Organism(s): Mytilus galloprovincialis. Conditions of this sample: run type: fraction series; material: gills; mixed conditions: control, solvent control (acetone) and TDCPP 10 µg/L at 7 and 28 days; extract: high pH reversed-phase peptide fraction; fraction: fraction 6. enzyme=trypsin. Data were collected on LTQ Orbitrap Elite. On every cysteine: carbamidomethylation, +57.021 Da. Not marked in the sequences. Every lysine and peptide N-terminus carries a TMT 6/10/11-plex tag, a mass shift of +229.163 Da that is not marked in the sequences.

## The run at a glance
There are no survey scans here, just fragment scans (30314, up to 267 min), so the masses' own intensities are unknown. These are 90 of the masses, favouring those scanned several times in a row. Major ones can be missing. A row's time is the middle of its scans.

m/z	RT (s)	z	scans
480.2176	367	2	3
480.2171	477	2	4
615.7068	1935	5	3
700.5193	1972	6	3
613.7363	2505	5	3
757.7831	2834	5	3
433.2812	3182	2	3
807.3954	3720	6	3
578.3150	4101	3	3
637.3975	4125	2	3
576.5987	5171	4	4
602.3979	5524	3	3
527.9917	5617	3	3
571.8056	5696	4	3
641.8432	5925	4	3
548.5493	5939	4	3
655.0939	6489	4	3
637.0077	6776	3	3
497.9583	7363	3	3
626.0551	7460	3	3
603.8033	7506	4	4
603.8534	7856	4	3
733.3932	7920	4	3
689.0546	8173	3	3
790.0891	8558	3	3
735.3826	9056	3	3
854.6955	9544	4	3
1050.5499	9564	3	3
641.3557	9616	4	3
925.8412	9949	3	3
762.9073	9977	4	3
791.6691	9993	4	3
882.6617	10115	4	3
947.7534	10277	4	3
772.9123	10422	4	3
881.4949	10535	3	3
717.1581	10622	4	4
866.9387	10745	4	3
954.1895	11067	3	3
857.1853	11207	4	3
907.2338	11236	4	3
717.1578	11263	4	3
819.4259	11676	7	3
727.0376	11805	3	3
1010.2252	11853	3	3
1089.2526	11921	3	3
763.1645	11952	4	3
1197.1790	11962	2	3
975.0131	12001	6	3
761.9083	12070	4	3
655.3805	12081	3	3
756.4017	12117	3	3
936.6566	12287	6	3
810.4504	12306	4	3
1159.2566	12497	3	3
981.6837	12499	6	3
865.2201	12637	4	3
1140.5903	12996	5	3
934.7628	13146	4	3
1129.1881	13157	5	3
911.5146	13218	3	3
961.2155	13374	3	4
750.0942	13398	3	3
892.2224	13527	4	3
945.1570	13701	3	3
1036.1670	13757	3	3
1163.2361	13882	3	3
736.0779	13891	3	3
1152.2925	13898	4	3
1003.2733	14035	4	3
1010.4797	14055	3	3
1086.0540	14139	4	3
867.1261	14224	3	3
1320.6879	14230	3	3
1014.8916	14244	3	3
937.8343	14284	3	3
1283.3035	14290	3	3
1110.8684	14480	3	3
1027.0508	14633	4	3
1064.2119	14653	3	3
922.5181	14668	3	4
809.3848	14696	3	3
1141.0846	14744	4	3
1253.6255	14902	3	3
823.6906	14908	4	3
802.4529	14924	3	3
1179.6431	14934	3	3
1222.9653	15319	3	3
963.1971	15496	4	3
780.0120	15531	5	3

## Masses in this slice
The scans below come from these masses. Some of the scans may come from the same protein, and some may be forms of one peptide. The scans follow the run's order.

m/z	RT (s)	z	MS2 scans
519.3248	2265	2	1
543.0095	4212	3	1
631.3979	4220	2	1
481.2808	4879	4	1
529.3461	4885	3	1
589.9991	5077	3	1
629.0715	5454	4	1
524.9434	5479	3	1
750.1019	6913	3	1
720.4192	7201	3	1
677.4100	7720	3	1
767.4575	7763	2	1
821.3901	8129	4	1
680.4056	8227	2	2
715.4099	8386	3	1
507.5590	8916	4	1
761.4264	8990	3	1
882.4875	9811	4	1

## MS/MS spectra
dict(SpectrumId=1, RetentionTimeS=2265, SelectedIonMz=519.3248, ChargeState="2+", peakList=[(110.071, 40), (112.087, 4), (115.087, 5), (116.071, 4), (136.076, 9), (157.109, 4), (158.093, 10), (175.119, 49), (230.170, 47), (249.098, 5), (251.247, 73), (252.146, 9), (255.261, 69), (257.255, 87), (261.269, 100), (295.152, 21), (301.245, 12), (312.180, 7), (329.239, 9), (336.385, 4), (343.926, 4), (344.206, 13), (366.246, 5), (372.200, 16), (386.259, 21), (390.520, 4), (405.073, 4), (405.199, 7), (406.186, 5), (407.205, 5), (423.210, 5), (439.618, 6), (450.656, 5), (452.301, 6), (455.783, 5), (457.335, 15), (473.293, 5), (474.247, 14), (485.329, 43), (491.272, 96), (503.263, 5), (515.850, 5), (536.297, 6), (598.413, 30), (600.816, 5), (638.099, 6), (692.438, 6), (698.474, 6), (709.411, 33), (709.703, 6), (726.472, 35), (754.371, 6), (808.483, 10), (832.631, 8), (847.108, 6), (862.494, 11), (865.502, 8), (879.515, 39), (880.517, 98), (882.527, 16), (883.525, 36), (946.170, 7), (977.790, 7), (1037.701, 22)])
Peaks accounted for: y1 (175.119); tag ion (230.170); b3 (485.329); imm H (110.071); b5 (726.472); y6 (709.411); b4 (598.413); b2 (386.259); y2-NH3 (295.152); a3 (457.335); a1 (301.245); y1-NH3 (158.093); b1 (329.239); y2 (312.180); y4-NH3 (536.297); a5 (698.474); y3-NH3 (423.210); imm R-NH3 (112.087); y1-H2O (157.109)
Ranking:
- VGVIQHR (0.98)

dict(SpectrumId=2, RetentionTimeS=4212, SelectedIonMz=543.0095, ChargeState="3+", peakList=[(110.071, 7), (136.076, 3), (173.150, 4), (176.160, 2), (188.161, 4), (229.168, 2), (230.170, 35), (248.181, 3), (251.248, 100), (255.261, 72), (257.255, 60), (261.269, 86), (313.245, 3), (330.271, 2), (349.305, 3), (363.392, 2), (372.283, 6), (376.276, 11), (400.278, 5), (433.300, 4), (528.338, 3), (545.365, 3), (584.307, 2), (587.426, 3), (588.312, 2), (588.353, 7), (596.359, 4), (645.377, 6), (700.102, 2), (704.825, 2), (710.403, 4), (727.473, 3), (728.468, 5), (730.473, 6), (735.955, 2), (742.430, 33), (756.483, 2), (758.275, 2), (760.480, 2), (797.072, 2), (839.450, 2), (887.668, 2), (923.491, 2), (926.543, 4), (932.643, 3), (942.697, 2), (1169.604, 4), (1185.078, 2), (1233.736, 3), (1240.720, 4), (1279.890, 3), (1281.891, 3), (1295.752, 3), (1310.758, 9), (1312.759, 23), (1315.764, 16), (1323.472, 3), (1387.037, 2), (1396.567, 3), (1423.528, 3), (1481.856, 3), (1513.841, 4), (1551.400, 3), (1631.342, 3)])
Peaks accounted for: tag ion (230.170); y5 (742.430); y1 (376.276); y3 (588.353); y4 (645.377); a2 (372.283); b2 (400.278); b3 (528.338); b8-H2O (1233.736)
Ranking:
- GLQKPGPDK (0.90)

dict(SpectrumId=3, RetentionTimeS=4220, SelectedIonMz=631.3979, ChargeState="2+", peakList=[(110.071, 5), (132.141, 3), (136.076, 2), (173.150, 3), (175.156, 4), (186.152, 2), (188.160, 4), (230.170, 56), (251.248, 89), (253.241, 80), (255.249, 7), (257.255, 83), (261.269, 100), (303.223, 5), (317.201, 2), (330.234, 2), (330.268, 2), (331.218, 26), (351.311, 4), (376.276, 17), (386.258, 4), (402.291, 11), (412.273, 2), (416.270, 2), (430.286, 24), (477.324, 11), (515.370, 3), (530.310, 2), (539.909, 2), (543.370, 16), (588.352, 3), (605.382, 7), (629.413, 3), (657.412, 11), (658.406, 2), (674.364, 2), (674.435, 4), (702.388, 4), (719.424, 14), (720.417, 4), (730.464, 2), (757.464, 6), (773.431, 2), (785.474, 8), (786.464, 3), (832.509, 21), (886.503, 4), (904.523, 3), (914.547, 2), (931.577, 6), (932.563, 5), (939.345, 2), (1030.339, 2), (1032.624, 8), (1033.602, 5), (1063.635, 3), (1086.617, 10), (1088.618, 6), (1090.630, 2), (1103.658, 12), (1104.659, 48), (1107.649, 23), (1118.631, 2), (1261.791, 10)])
Peaks accounted for: tag ion (230.170); b1 (331.218); b2 (430.286); y5 (832.509); y1 (376.276); b3 (543.370); y4 (719.424); b4 (657.412); a2 (402.291); y2 (477.324); p (1261.791); b5 (785.474); y3 (605.382); y6 (931.577); a1 (303.223); y3-NH3 (588.352); a3 (515.370); y6-NH3 (914.547); b2-H2O (412.273)
Ranking:
- TVLNQTK (0.99)

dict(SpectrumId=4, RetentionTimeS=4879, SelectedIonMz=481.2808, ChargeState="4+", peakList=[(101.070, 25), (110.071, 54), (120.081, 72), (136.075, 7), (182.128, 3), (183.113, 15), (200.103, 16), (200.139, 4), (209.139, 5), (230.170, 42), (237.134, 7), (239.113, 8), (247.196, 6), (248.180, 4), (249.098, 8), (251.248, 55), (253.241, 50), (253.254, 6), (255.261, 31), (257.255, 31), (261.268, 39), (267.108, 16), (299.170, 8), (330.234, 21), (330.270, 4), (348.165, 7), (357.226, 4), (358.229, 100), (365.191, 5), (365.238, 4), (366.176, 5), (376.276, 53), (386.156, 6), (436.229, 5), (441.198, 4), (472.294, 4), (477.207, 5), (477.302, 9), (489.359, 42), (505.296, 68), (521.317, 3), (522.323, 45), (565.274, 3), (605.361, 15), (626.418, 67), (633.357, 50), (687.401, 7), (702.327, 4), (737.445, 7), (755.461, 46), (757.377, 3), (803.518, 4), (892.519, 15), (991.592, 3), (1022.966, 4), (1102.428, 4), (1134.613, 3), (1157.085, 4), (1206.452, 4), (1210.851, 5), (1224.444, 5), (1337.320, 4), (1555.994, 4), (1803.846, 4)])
Peaks accounted for: b1 (358.229); imm F (120.081); b2 (505.296); y3 (626.418); imm H (110.071); y1 (376.276); b3 (633.357); y4 (755.461); y2 (489.359); tag ion (230.170); imm Q (101.070); a1 (330.234); int(AQ) (200.103); int(HE) (267.108); a3 (605.361); y5 (892.519); a2 (477.302); int(HE-CO) (239.113); int(QVA) (299.170); int(HE-H2O) (249.098); int(VHE-H2O) (348.165); y4-H2O (737.445); int(VH) (237.134); int(VHE) (366.176); int(VH-CO) (209.139); int(QVH) (365.191); int(AQVH) (436.229); y6 (991.592)
Ranking:
- QFQVAQVHEHLK (0.99)

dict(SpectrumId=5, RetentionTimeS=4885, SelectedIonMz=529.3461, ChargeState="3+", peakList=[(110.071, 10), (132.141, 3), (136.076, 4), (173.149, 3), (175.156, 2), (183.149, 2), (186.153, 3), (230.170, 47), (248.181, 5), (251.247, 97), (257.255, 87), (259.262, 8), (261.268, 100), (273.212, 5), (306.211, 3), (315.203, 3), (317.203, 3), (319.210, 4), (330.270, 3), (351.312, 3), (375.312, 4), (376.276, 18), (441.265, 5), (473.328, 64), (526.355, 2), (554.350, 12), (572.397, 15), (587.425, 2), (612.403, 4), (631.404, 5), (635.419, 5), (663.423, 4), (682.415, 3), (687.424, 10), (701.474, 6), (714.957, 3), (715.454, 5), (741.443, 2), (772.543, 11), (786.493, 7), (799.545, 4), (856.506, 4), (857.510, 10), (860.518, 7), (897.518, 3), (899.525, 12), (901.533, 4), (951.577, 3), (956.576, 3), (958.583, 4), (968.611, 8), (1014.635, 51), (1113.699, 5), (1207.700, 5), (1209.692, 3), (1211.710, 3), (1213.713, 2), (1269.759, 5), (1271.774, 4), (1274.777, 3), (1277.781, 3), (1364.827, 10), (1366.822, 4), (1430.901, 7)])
Peaks accounted for: y2 (473.328); b5 (1014.635); tag ion (230.170); y1 (376.276); y3 (572.397); a3 (772.543); y4 (687.424); y5 (786.493); b2 (701.474); b6 (1113.699); b1 (587.425)
Ranking:
- KNVVDVPK (0.99)

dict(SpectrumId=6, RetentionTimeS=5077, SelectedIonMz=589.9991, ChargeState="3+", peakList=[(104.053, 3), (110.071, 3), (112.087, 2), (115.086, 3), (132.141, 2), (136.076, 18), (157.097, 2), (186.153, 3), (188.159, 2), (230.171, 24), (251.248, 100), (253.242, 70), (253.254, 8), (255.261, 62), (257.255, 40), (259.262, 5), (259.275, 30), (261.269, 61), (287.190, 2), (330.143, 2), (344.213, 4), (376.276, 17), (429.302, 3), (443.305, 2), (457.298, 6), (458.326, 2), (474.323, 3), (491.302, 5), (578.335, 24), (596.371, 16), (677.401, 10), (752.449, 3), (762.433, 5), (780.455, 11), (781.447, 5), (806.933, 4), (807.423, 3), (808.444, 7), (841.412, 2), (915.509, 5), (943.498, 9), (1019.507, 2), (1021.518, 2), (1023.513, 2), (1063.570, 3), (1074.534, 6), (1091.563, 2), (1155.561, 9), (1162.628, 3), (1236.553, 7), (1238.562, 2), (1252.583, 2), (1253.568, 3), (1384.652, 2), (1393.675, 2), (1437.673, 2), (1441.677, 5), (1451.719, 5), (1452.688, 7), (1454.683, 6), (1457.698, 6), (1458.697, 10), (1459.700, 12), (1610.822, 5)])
Peaks accounted for: y3 (578.335); tag ion (230.171); imm Y (136.076); y1 (376.276); b4-NH3 (596.371); b6-NH3 (780.455); y4 (677.401); y5 (808.444); b3 (457.298); y2 (491.302); b2 (344.213); a3 (429.302); imm M (104.053); b1 (287.190); imm R-NH3 (112.087)
Ranking:
- GGIRPSYMVSDK (0.99)

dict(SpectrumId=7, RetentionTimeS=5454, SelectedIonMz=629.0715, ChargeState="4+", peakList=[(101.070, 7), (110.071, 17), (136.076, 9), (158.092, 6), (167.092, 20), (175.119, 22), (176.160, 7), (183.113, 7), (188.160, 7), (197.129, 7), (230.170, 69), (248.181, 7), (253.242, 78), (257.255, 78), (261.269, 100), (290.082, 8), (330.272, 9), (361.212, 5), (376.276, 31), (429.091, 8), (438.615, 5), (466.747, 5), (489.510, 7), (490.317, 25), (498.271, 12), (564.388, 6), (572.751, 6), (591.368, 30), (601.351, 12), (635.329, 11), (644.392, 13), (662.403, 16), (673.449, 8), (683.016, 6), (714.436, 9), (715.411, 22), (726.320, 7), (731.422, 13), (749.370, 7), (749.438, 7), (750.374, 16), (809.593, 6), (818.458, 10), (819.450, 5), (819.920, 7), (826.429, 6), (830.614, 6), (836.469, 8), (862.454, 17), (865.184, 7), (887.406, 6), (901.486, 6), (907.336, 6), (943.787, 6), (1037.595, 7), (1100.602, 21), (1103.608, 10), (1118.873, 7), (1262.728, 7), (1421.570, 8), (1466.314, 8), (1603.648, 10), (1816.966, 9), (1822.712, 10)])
Peaks accounted for: tag ion (230.170); y1 (376.276); y3 (591.368); y2 (490.317); imm H (110.071); b5 (862.454); y4 (662.403); y5-H2O (731.422); y4-H2O (644.392); b2 (498.271); b3 (635.329); y6-H2O (818.458); y6 (836.469); imm Q (101.070); b4 (749.370); y5 (749.438); y6-NH3 (819.450); b1 (361.212)
Ranking:
- MHHNLCELQVDASSATNK (0.99)

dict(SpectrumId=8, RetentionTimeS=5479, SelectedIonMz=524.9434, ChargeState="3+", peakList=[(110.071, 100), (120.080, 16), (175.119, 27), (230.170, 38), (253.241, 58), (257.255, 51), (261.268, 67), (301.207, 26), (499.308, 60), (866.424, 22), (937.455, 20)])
Peaks accounted for: imm H (110.071); b3 (499.308); tag ion (230.170); y1 (175.119); b1 (301.207); y8 (866.424); y9 (937.455); imm F (120.080)
Ranking:
- APTHAGGLFAMDR (0.90)

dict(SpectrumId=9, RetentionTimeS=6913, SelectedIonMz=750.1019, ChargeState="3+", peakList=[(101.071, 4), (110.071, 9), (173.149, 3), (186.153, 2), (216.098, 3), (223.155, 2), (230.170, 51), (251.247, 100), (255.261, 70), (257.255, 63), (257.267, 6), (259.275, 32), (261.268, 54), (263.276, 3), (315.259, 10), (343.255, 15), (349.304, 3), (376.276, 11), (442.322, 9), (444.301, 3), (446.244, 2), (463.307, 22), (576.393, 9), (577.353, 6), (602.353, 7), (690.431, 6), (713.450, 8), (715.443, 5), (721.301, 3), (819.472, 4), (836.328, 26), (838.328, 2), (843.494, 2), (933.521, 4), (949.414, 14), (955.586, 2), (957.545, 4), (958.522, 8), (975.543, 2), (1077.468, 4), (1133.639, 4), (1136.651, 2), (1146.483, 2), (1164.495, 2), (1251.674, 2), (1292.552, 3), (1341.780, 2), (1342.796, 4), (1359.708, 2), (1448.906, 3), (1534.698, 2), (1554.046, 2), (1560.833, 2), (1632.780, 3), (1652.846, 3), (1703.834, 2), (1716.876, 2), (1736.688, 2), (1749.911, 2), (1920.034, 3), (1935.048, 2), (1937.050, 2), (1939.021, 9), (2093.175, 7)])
Peaks accounted for: tag ion (230.170); y2 (463.307); b1 (343.255); y1 (376.276); a1 (315.259); b2 (442.322); b6 (958.522); b3 (602.353); y3 (577.353); y4 (690.431); b4 (715.443); y5 (819.472); imm Q (101.071); y6 (933.521); y2-H2O++ (223.155); b5 (843.494)
Ranking:
- LVCLQDKNELNSK (0.99)
Likely also present: SECDDLQSQLQHISK, charge 3, m/z 749.39; its peaks: b2 (446.244); y3 (576.393); y4 (713.450); b4 (721.301); b5 (836.328); b6 (949.414); b7 (1077.468)

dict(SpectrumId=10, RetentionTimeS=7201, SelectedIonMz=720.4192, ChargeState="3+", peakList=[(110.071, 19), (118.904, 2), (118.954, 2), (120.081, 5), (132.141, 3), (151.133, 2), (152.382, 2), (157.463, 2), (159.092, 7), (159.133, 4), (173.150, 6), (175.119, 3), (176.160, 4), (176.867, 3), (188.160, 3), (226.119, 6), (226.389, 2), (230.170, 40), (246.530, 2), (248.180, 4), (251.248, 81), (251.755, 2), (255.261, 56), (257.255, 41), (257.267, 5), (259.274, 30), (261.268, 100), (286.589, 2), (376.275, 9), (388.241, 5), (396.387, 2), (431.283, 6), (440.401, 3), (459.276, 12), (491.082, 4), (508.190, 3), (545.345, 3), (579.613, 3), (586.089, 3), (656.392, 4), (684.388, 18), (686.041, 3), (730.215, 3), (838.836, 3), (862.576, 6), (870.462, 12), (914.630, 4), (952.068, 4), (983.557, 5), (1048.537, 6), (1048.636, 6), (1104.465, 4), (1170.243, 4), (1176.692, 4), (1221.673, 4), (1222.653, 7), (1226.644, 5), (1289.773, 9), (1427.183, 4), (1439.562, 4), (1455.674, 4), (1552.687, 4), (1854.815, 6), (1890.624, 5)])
Peaks accounted for: tag ion (230.170); b5 (684.388); b3 (459.276); b6 (870.462); y7 (1289.773); y1 (376.275); imm W (159.092); a3 (431.283); y5 (1048.636); y3 (862.576); b9 (1226.644); b7 (983.557); b2 (388.241); a5 (656.392); y6 (1176.692)
Ranking:
- TGAPQWLQDAEKK (0.99)

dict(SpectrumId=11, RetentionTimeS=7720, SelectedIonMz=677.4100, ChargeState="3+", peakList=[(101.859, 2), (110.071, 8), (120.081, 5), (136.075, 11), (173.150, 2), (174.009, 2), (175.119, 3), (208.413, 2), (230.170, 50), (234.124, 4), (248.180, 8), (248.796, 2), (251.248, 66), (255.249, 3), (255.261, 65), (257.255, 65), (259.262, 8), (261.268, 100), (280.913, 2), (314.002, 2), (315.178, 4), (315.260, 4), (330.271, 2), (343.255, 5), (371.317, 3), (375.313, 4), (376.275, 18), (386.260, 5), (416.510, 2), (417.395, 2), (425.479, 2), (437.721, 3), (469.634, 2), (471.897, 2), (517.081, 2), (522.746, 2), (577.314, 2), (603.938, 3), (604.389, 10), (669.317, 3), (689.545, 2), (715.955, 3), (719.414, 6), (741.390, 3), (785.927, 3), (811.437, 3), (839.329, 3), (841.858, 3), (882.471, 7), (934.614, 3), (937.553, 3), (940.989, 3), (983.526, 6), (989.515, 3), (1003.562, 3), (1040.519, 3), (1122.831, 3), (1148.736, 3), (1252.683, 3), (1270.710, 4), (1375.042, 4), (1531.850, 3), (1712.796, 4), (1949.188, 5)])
Peaks accounted for: tag ion (230.170); y1 (376.275); imm Y (136.075); y3 (604.389); y5 (882.471); y4 (719.414); y6 (983.526); b1 (343.255); a1 (315.260); b6 (1148.736); b4 (934.614)
Ranking:
- LKYALTYDEVK (0.90)

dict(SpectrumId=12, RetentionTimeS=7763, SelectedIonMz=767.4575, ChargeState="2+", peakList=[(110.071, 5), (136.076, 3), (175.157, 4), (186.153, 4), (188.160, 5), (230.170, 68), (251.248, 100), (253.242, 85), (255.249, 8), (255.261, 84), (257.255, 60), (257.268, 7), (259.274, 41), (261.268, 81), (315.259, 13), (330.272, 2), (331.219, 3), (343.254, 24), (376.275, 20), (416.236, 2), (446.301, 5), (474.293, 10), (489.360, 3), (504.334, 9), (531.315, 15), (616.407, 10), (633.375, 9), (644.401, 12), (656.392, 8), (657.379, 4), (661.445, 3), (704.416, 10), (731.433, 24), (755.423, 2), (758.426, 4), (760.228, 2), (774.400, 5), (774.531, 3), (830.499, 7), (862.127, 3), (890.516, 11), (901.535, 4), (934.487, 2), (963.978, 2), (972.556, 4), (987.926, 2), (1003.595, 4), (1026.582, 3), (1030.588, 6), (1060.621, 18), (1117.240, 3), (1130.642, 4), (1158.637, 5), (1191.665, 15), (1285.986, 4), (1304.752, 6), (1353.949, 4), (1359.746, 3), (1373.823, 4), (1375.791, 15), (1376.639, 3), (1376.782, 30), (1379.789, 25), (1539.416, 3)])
Peaks accounted for: tag ion (230.170); b5 (731.433); b1 (343.254); y1 (376.275); y8 (1060.621); b3 (531.315); y9 (1191.665); a1 (315.259); b4 (644.401); y6 (890.516); a4 (616.407); b2 (474.293); y4 (704.416); y3 (633.375); y2 (504.334); b6 (830.499); b8 (1030.588); a2 (446.301); b9 (1158.637); y7 (1003.595); a9 (1130.642); b7 (901.535)
Ranking:
- LMGISVAEQK (0.99)

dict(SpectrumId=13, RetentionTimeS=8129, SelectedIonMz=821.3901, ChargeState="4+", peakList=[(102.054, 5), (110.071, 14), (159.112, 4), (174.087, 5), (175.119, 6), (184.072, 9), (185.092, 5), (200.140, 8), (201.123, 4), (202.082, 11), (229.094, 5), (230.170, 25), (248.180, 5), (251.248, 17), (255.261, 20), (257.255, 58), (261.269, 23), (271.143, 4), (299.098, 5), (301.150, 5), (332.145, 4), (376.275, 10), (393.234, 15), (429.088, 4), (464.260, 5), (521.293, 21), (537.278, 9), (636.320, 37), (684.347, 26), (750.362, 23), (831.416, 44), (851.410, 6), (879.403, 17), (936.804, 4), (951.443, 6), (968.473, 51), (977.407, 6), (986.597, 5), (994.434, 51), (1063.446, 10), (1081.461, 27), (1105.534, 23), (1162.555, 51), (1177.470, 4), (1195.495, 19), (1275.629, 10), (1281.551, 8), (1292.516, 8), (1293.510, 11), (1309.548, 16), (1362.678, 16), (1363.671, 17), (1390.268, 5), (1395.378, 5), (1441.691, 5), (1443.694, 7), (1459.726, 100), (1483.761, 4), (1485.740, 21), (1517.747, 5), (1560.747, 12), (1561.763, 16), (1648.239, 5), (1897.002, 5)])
Peaks accounted for: y13 (1459.726); b6 (994.434); y10 (1162.555); y8 (968.473); y7 (831.416); b3 (636.320); b7 (1081.461); y6 (684.347); tag ion (230.170); b4 (750.362); y9 (1105.534); b2 (521.293); b5 (879.403); y12 isotope (1363.671); b9 (1309.548); y12 (1362.678); b1 (393.234); imm H (110.071); b9-NH3 isotope (1293.510); int(SN) (202.082); y11 (1275.629); b7-H2O (1063.446); int(SN-H2O) (184.072); y5 (537.278); b9-NH3 (1292.516); a9 (1281.551); a5 (851.410); y8-NH3 (951.443); y1 (175.119); b6-NH3 (977.407); int(NN) (229.094); imm E (102.054); int(SN-CO) (174.087); int(PS) (185.092); int(NSV) (301.150); int(VT) (201.123); int(GHH) (332.145)
Ranking:
- YQDNEDSNNINSVTPSIGHHFFGTFGR (0.99)

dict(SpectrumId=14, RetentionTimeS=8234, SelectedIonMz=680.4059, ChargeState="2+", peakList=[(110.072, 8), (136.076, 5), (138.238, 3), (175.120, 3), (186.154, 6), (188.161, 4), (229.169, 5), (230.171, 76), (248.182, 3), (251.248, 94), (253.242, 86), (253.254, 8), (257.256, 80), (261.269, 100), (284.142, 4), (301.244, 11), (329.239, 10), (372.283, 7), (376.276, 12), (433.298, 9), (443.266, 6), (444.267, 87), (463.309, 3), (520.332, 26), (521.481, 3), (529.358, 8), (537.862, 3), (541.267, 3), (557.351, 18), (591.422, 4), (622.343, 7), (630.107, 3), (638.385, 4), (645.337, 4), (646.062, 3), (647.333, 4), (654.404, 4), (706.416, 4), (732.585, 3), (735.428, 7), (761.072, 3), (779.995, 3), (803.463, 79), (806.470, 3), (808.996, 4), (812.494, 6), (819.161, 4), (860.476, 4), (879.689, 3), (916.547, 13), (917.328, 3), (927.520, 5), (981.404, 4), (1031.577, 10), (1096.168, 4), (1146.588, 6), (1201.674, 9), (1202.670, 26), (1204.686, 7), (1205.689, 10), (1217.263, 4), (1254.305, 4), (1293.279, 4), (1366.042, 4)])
Peaks accounted for: b2 (444.267); y5 (803.463); tag ion (230.171); y3 (520.332); b3 (557.351); y6 (916.547); y1 (376.276); a1 (301.244); b1 (329.239); y7 (1031.577); y2 (433.298); a3 (529.358); b6 (927.520); b4 (654.404); y4 (706.416)
Ranking:
- VDIPWSGK (0.99)

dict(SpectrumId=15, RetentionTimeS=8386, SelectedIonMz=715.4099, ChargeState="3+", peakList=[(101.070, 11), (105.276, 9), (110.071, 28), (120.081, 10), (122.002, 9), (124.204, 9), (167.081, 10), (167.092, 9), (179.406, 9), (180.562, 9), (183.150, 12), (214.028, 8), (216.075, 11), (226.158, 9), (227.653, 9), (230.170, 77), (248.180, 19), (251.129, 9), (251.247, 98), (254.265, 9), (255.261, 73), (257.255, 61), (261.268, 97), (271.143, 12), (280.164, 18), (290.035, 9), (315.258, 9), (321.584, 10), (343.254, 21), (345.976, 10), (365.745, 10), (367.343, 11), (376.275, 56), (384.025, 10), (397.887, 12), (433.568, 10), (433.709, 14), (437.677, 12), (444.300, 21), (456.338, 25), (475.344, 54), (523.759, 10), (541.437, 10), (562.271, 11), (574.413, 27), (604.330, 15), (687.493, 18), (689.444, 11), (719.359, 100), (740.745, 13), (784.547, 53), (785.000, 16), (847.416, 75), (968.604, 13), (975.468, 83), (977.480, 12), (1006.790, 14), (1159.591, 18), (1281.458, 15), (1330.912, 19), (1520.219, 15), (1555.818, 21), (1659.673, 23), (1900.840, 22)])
Peaks accounted for: b4 (719.359); b6 (975.468); tag ion (230.170); b5 (847.416); y1 (376.275); y2 (475.344); y5 (784.547); y3 (574.413); b1 (343.254); b2 (444.300); y4 (687.493); b8 (1159.591); b3 (604.330); y7-NH3 (968.604); imm Q (101.070); a1 (315.258)
Ranking:
- ITCDQQLANSPLVVK (0.99)

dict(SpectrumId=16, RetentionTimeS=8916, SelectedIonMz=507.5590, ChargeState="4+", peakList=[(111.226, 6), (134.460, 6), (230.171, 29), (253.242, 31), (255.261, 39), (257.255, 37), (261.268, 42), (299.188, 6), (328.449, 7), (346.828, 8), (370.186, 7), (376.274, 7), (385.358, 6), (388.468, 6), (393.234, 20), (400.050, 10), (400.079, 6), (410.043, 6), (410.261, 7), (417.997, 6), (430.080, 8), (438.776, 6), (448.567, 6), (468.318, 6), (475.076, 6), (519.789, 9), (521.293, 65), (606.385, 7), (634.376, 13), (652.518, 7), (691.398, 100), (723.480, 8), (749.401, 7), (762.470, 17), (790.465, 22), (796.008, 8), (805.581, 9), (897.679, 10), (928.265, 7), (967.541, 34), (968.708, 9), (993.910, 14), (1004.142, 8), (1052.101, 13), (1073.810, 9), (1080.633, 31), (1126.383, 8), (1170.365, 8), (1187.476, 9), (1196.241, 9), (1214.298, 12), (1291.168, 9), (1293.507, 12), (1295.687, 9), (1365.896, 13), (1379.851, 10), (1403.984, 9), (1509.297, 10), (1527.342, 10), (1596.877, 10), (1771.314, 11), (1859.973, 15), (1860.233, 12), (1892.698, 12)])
Peaks accounted for: none made
Ranking: unknown

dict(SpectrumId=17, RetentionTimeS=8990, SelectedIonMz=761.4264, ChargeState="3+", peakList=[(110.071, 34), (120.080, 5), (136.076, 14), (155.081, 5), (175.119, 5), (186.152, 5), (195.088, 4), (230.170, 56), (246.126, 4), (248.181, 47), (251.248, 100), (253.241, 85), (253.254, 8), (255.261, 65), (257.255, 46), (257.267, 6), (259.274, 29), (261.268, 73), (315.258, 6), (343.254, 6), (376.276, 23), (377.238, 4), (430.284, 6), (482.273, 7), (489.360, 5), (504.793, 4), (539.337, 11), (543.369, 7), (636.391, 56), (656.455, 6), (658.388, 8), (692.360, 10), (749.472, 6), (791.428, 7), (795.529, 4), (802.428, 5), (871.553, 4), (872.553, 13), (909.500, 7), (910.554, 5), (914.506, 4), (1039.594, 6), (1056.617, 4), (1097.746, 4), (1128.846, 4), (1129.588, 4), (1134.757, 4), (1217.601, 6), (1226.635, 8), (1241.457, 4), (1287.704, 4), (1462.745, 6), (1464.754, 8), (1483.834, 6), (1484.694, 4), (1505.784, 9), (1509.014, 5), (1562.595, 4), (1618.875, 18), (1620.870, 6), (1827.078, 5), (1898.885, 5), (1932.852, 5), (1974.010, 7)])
Peaks accounted for: y3 (636.391); tag ion (230.170); y1 (376.276); imm Y (136.076); y2 (539.337); y8 (1226.635); y5 (909.500); b3 (543.369); b2 (430.284); a1 (315.258); b7-NH3 (1039.594); b1 (343.254); y4 (749.472); b4 (656.455); b6-NH3 (910.554); y7 (1129.588); b7 (1056.617); b5-NH3 (795.529)
Ranking:
- ISLLRDEPGYCLPYK (0.99)

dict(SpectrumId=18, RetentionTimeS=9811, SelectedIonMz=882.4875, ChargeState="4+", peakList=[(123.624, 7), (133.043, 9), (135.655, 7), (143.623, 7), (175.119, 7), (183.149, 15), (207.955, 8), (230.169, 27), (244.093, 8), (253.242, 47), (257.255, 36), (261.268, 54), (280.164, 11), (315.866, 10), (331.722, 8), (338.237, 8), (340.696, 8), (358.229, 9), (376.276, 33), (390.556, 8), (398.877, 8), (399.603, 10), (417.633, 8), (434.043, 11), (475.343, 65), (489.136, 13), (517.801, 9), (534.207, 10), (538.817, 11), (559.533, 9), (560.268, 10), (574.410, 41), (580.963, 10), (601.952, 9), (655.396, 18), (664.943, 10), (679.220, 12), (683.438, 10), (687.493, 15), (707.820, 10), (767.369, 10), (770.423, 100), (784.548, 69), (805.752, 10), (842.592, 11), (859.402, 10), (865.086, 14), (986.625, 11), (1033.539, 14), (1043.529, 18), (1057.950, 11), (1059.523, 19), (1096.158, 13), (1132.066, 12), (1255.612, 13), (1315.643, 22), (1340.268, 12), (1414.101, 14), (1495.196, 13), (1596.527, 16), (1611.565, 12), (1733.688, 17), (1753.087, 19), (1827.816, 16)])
Relative to scan 15, the neutral mass is about 1382.71 Da heavier. Recurring here: scan 15's y1, y2, y3, y4 and y5.
Peaks accounted for: b5 (770.423); y5 (784.548); y2 (475.343); y3 (574.410); y1 (376.276); tag ion (230.169); b7 (1043.529); b4 (655.396); y4 (687.493); b9 (1255.612); imm C(cam) (133.043); b1 (358.229)
Ranking:
- QSPIDICPDKITCDQQLANSPLVVK (0.90)

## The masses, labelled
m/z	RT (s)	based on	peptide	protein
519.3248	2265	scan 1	VGVIQHR	40S ribosomal protein S4 (A0A8B6FLH7)
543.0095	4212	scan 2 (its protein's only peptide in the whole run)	GLQKPGPDK	Sorbin and SH3 domain containing 1 (A0A8B6EZ96) (rests on one peptide)
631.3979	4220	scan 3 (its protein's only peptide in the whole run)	TVLNQTK	V-type proton ATPase subunit a (A0A8B6DAR5) (rests on one peptide)
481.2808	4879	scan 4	QFQVAQVHEHLK	Trichohyalin-plectin-homology domain-containing protein (A0A8B6CA14)
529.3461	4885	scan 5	KNVVDVPK	Golgi integral membrane protein 4 (A0A8B6G398)
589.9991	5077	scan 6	GGIRPSYMVSDK	Trichohyalin-plectin-homology domain-containing protein (A0A8B6CA14)
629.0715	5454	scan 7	MHHNLCELQVDASSATNK	NTR domain-containing protein (A0A8B6BPL4)
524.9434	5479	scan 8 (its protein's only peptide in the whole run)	APTHAGGLFAMDR	Polypeptide N-acetylgalactosaminyltransferase (A0A8B6DJV6) (rests on one peptide)
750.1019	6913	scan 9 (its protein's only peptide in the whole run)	LVCLQDKNELNSK	Uncharacterized protein (A0A8B6DFZ1) (rests on one peptide)
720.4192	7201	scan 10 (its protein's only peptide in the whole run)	TGAPQWLQDAEKK	NADPH-dependent FMN reductase-like domain-containing protein (A0A8B6DJF1) (rests on one peptide)
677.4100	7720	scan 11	LKYALTYDEVK	40S ribosomal protein S4 (A0A8B6FLH7)
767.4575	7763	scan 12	LMGISVAEQK	Uncharacterized protein (A0A8B6G177)
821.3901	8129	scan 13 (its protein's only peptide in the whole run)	YQDNEDSNNINSVTPSIGHHFFGTFGR	Apextrin C-terminal domain-containing protein (A0A8B6EE30) (rests on one peptide)
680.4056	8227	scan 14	VDIPWSGK	Doublecortin domain-containing protein (A0A8B6DSZ8)
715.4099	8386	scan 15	ITCDQQLANSPLVVK	CAII
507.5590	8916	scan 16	unlabelled	-
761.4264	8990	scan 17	ISLLRDEPGYCLPYK	Tryptophan 2,3-dioxygenase (A0A8B6BQB2)
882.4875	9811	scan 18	QSPIDICPDKITCDQQLANSPLVVK	CAII

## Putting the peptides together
- Scans 1 and 11: 2 peptides of 40S ribosomal protein S4 (MGAL_10B081526, A0A8B6FLH7). These scans cover residues 69-79 and 209-215 of its 276 residues.
- Scans 4 and 6: 2 peptides of Trichohyalin-plectin-homology domain-containing protein (MGAL_10B032297, A0A8B6CA14). These scans cover residues 211-222 and 507-518 of its 552 residues.
- Scans 15 and 18: 2 peptides of Carbonic anhydrase (CAII, A0A0N9FGL8). These scans cover residues 26-50 of its 256 residues.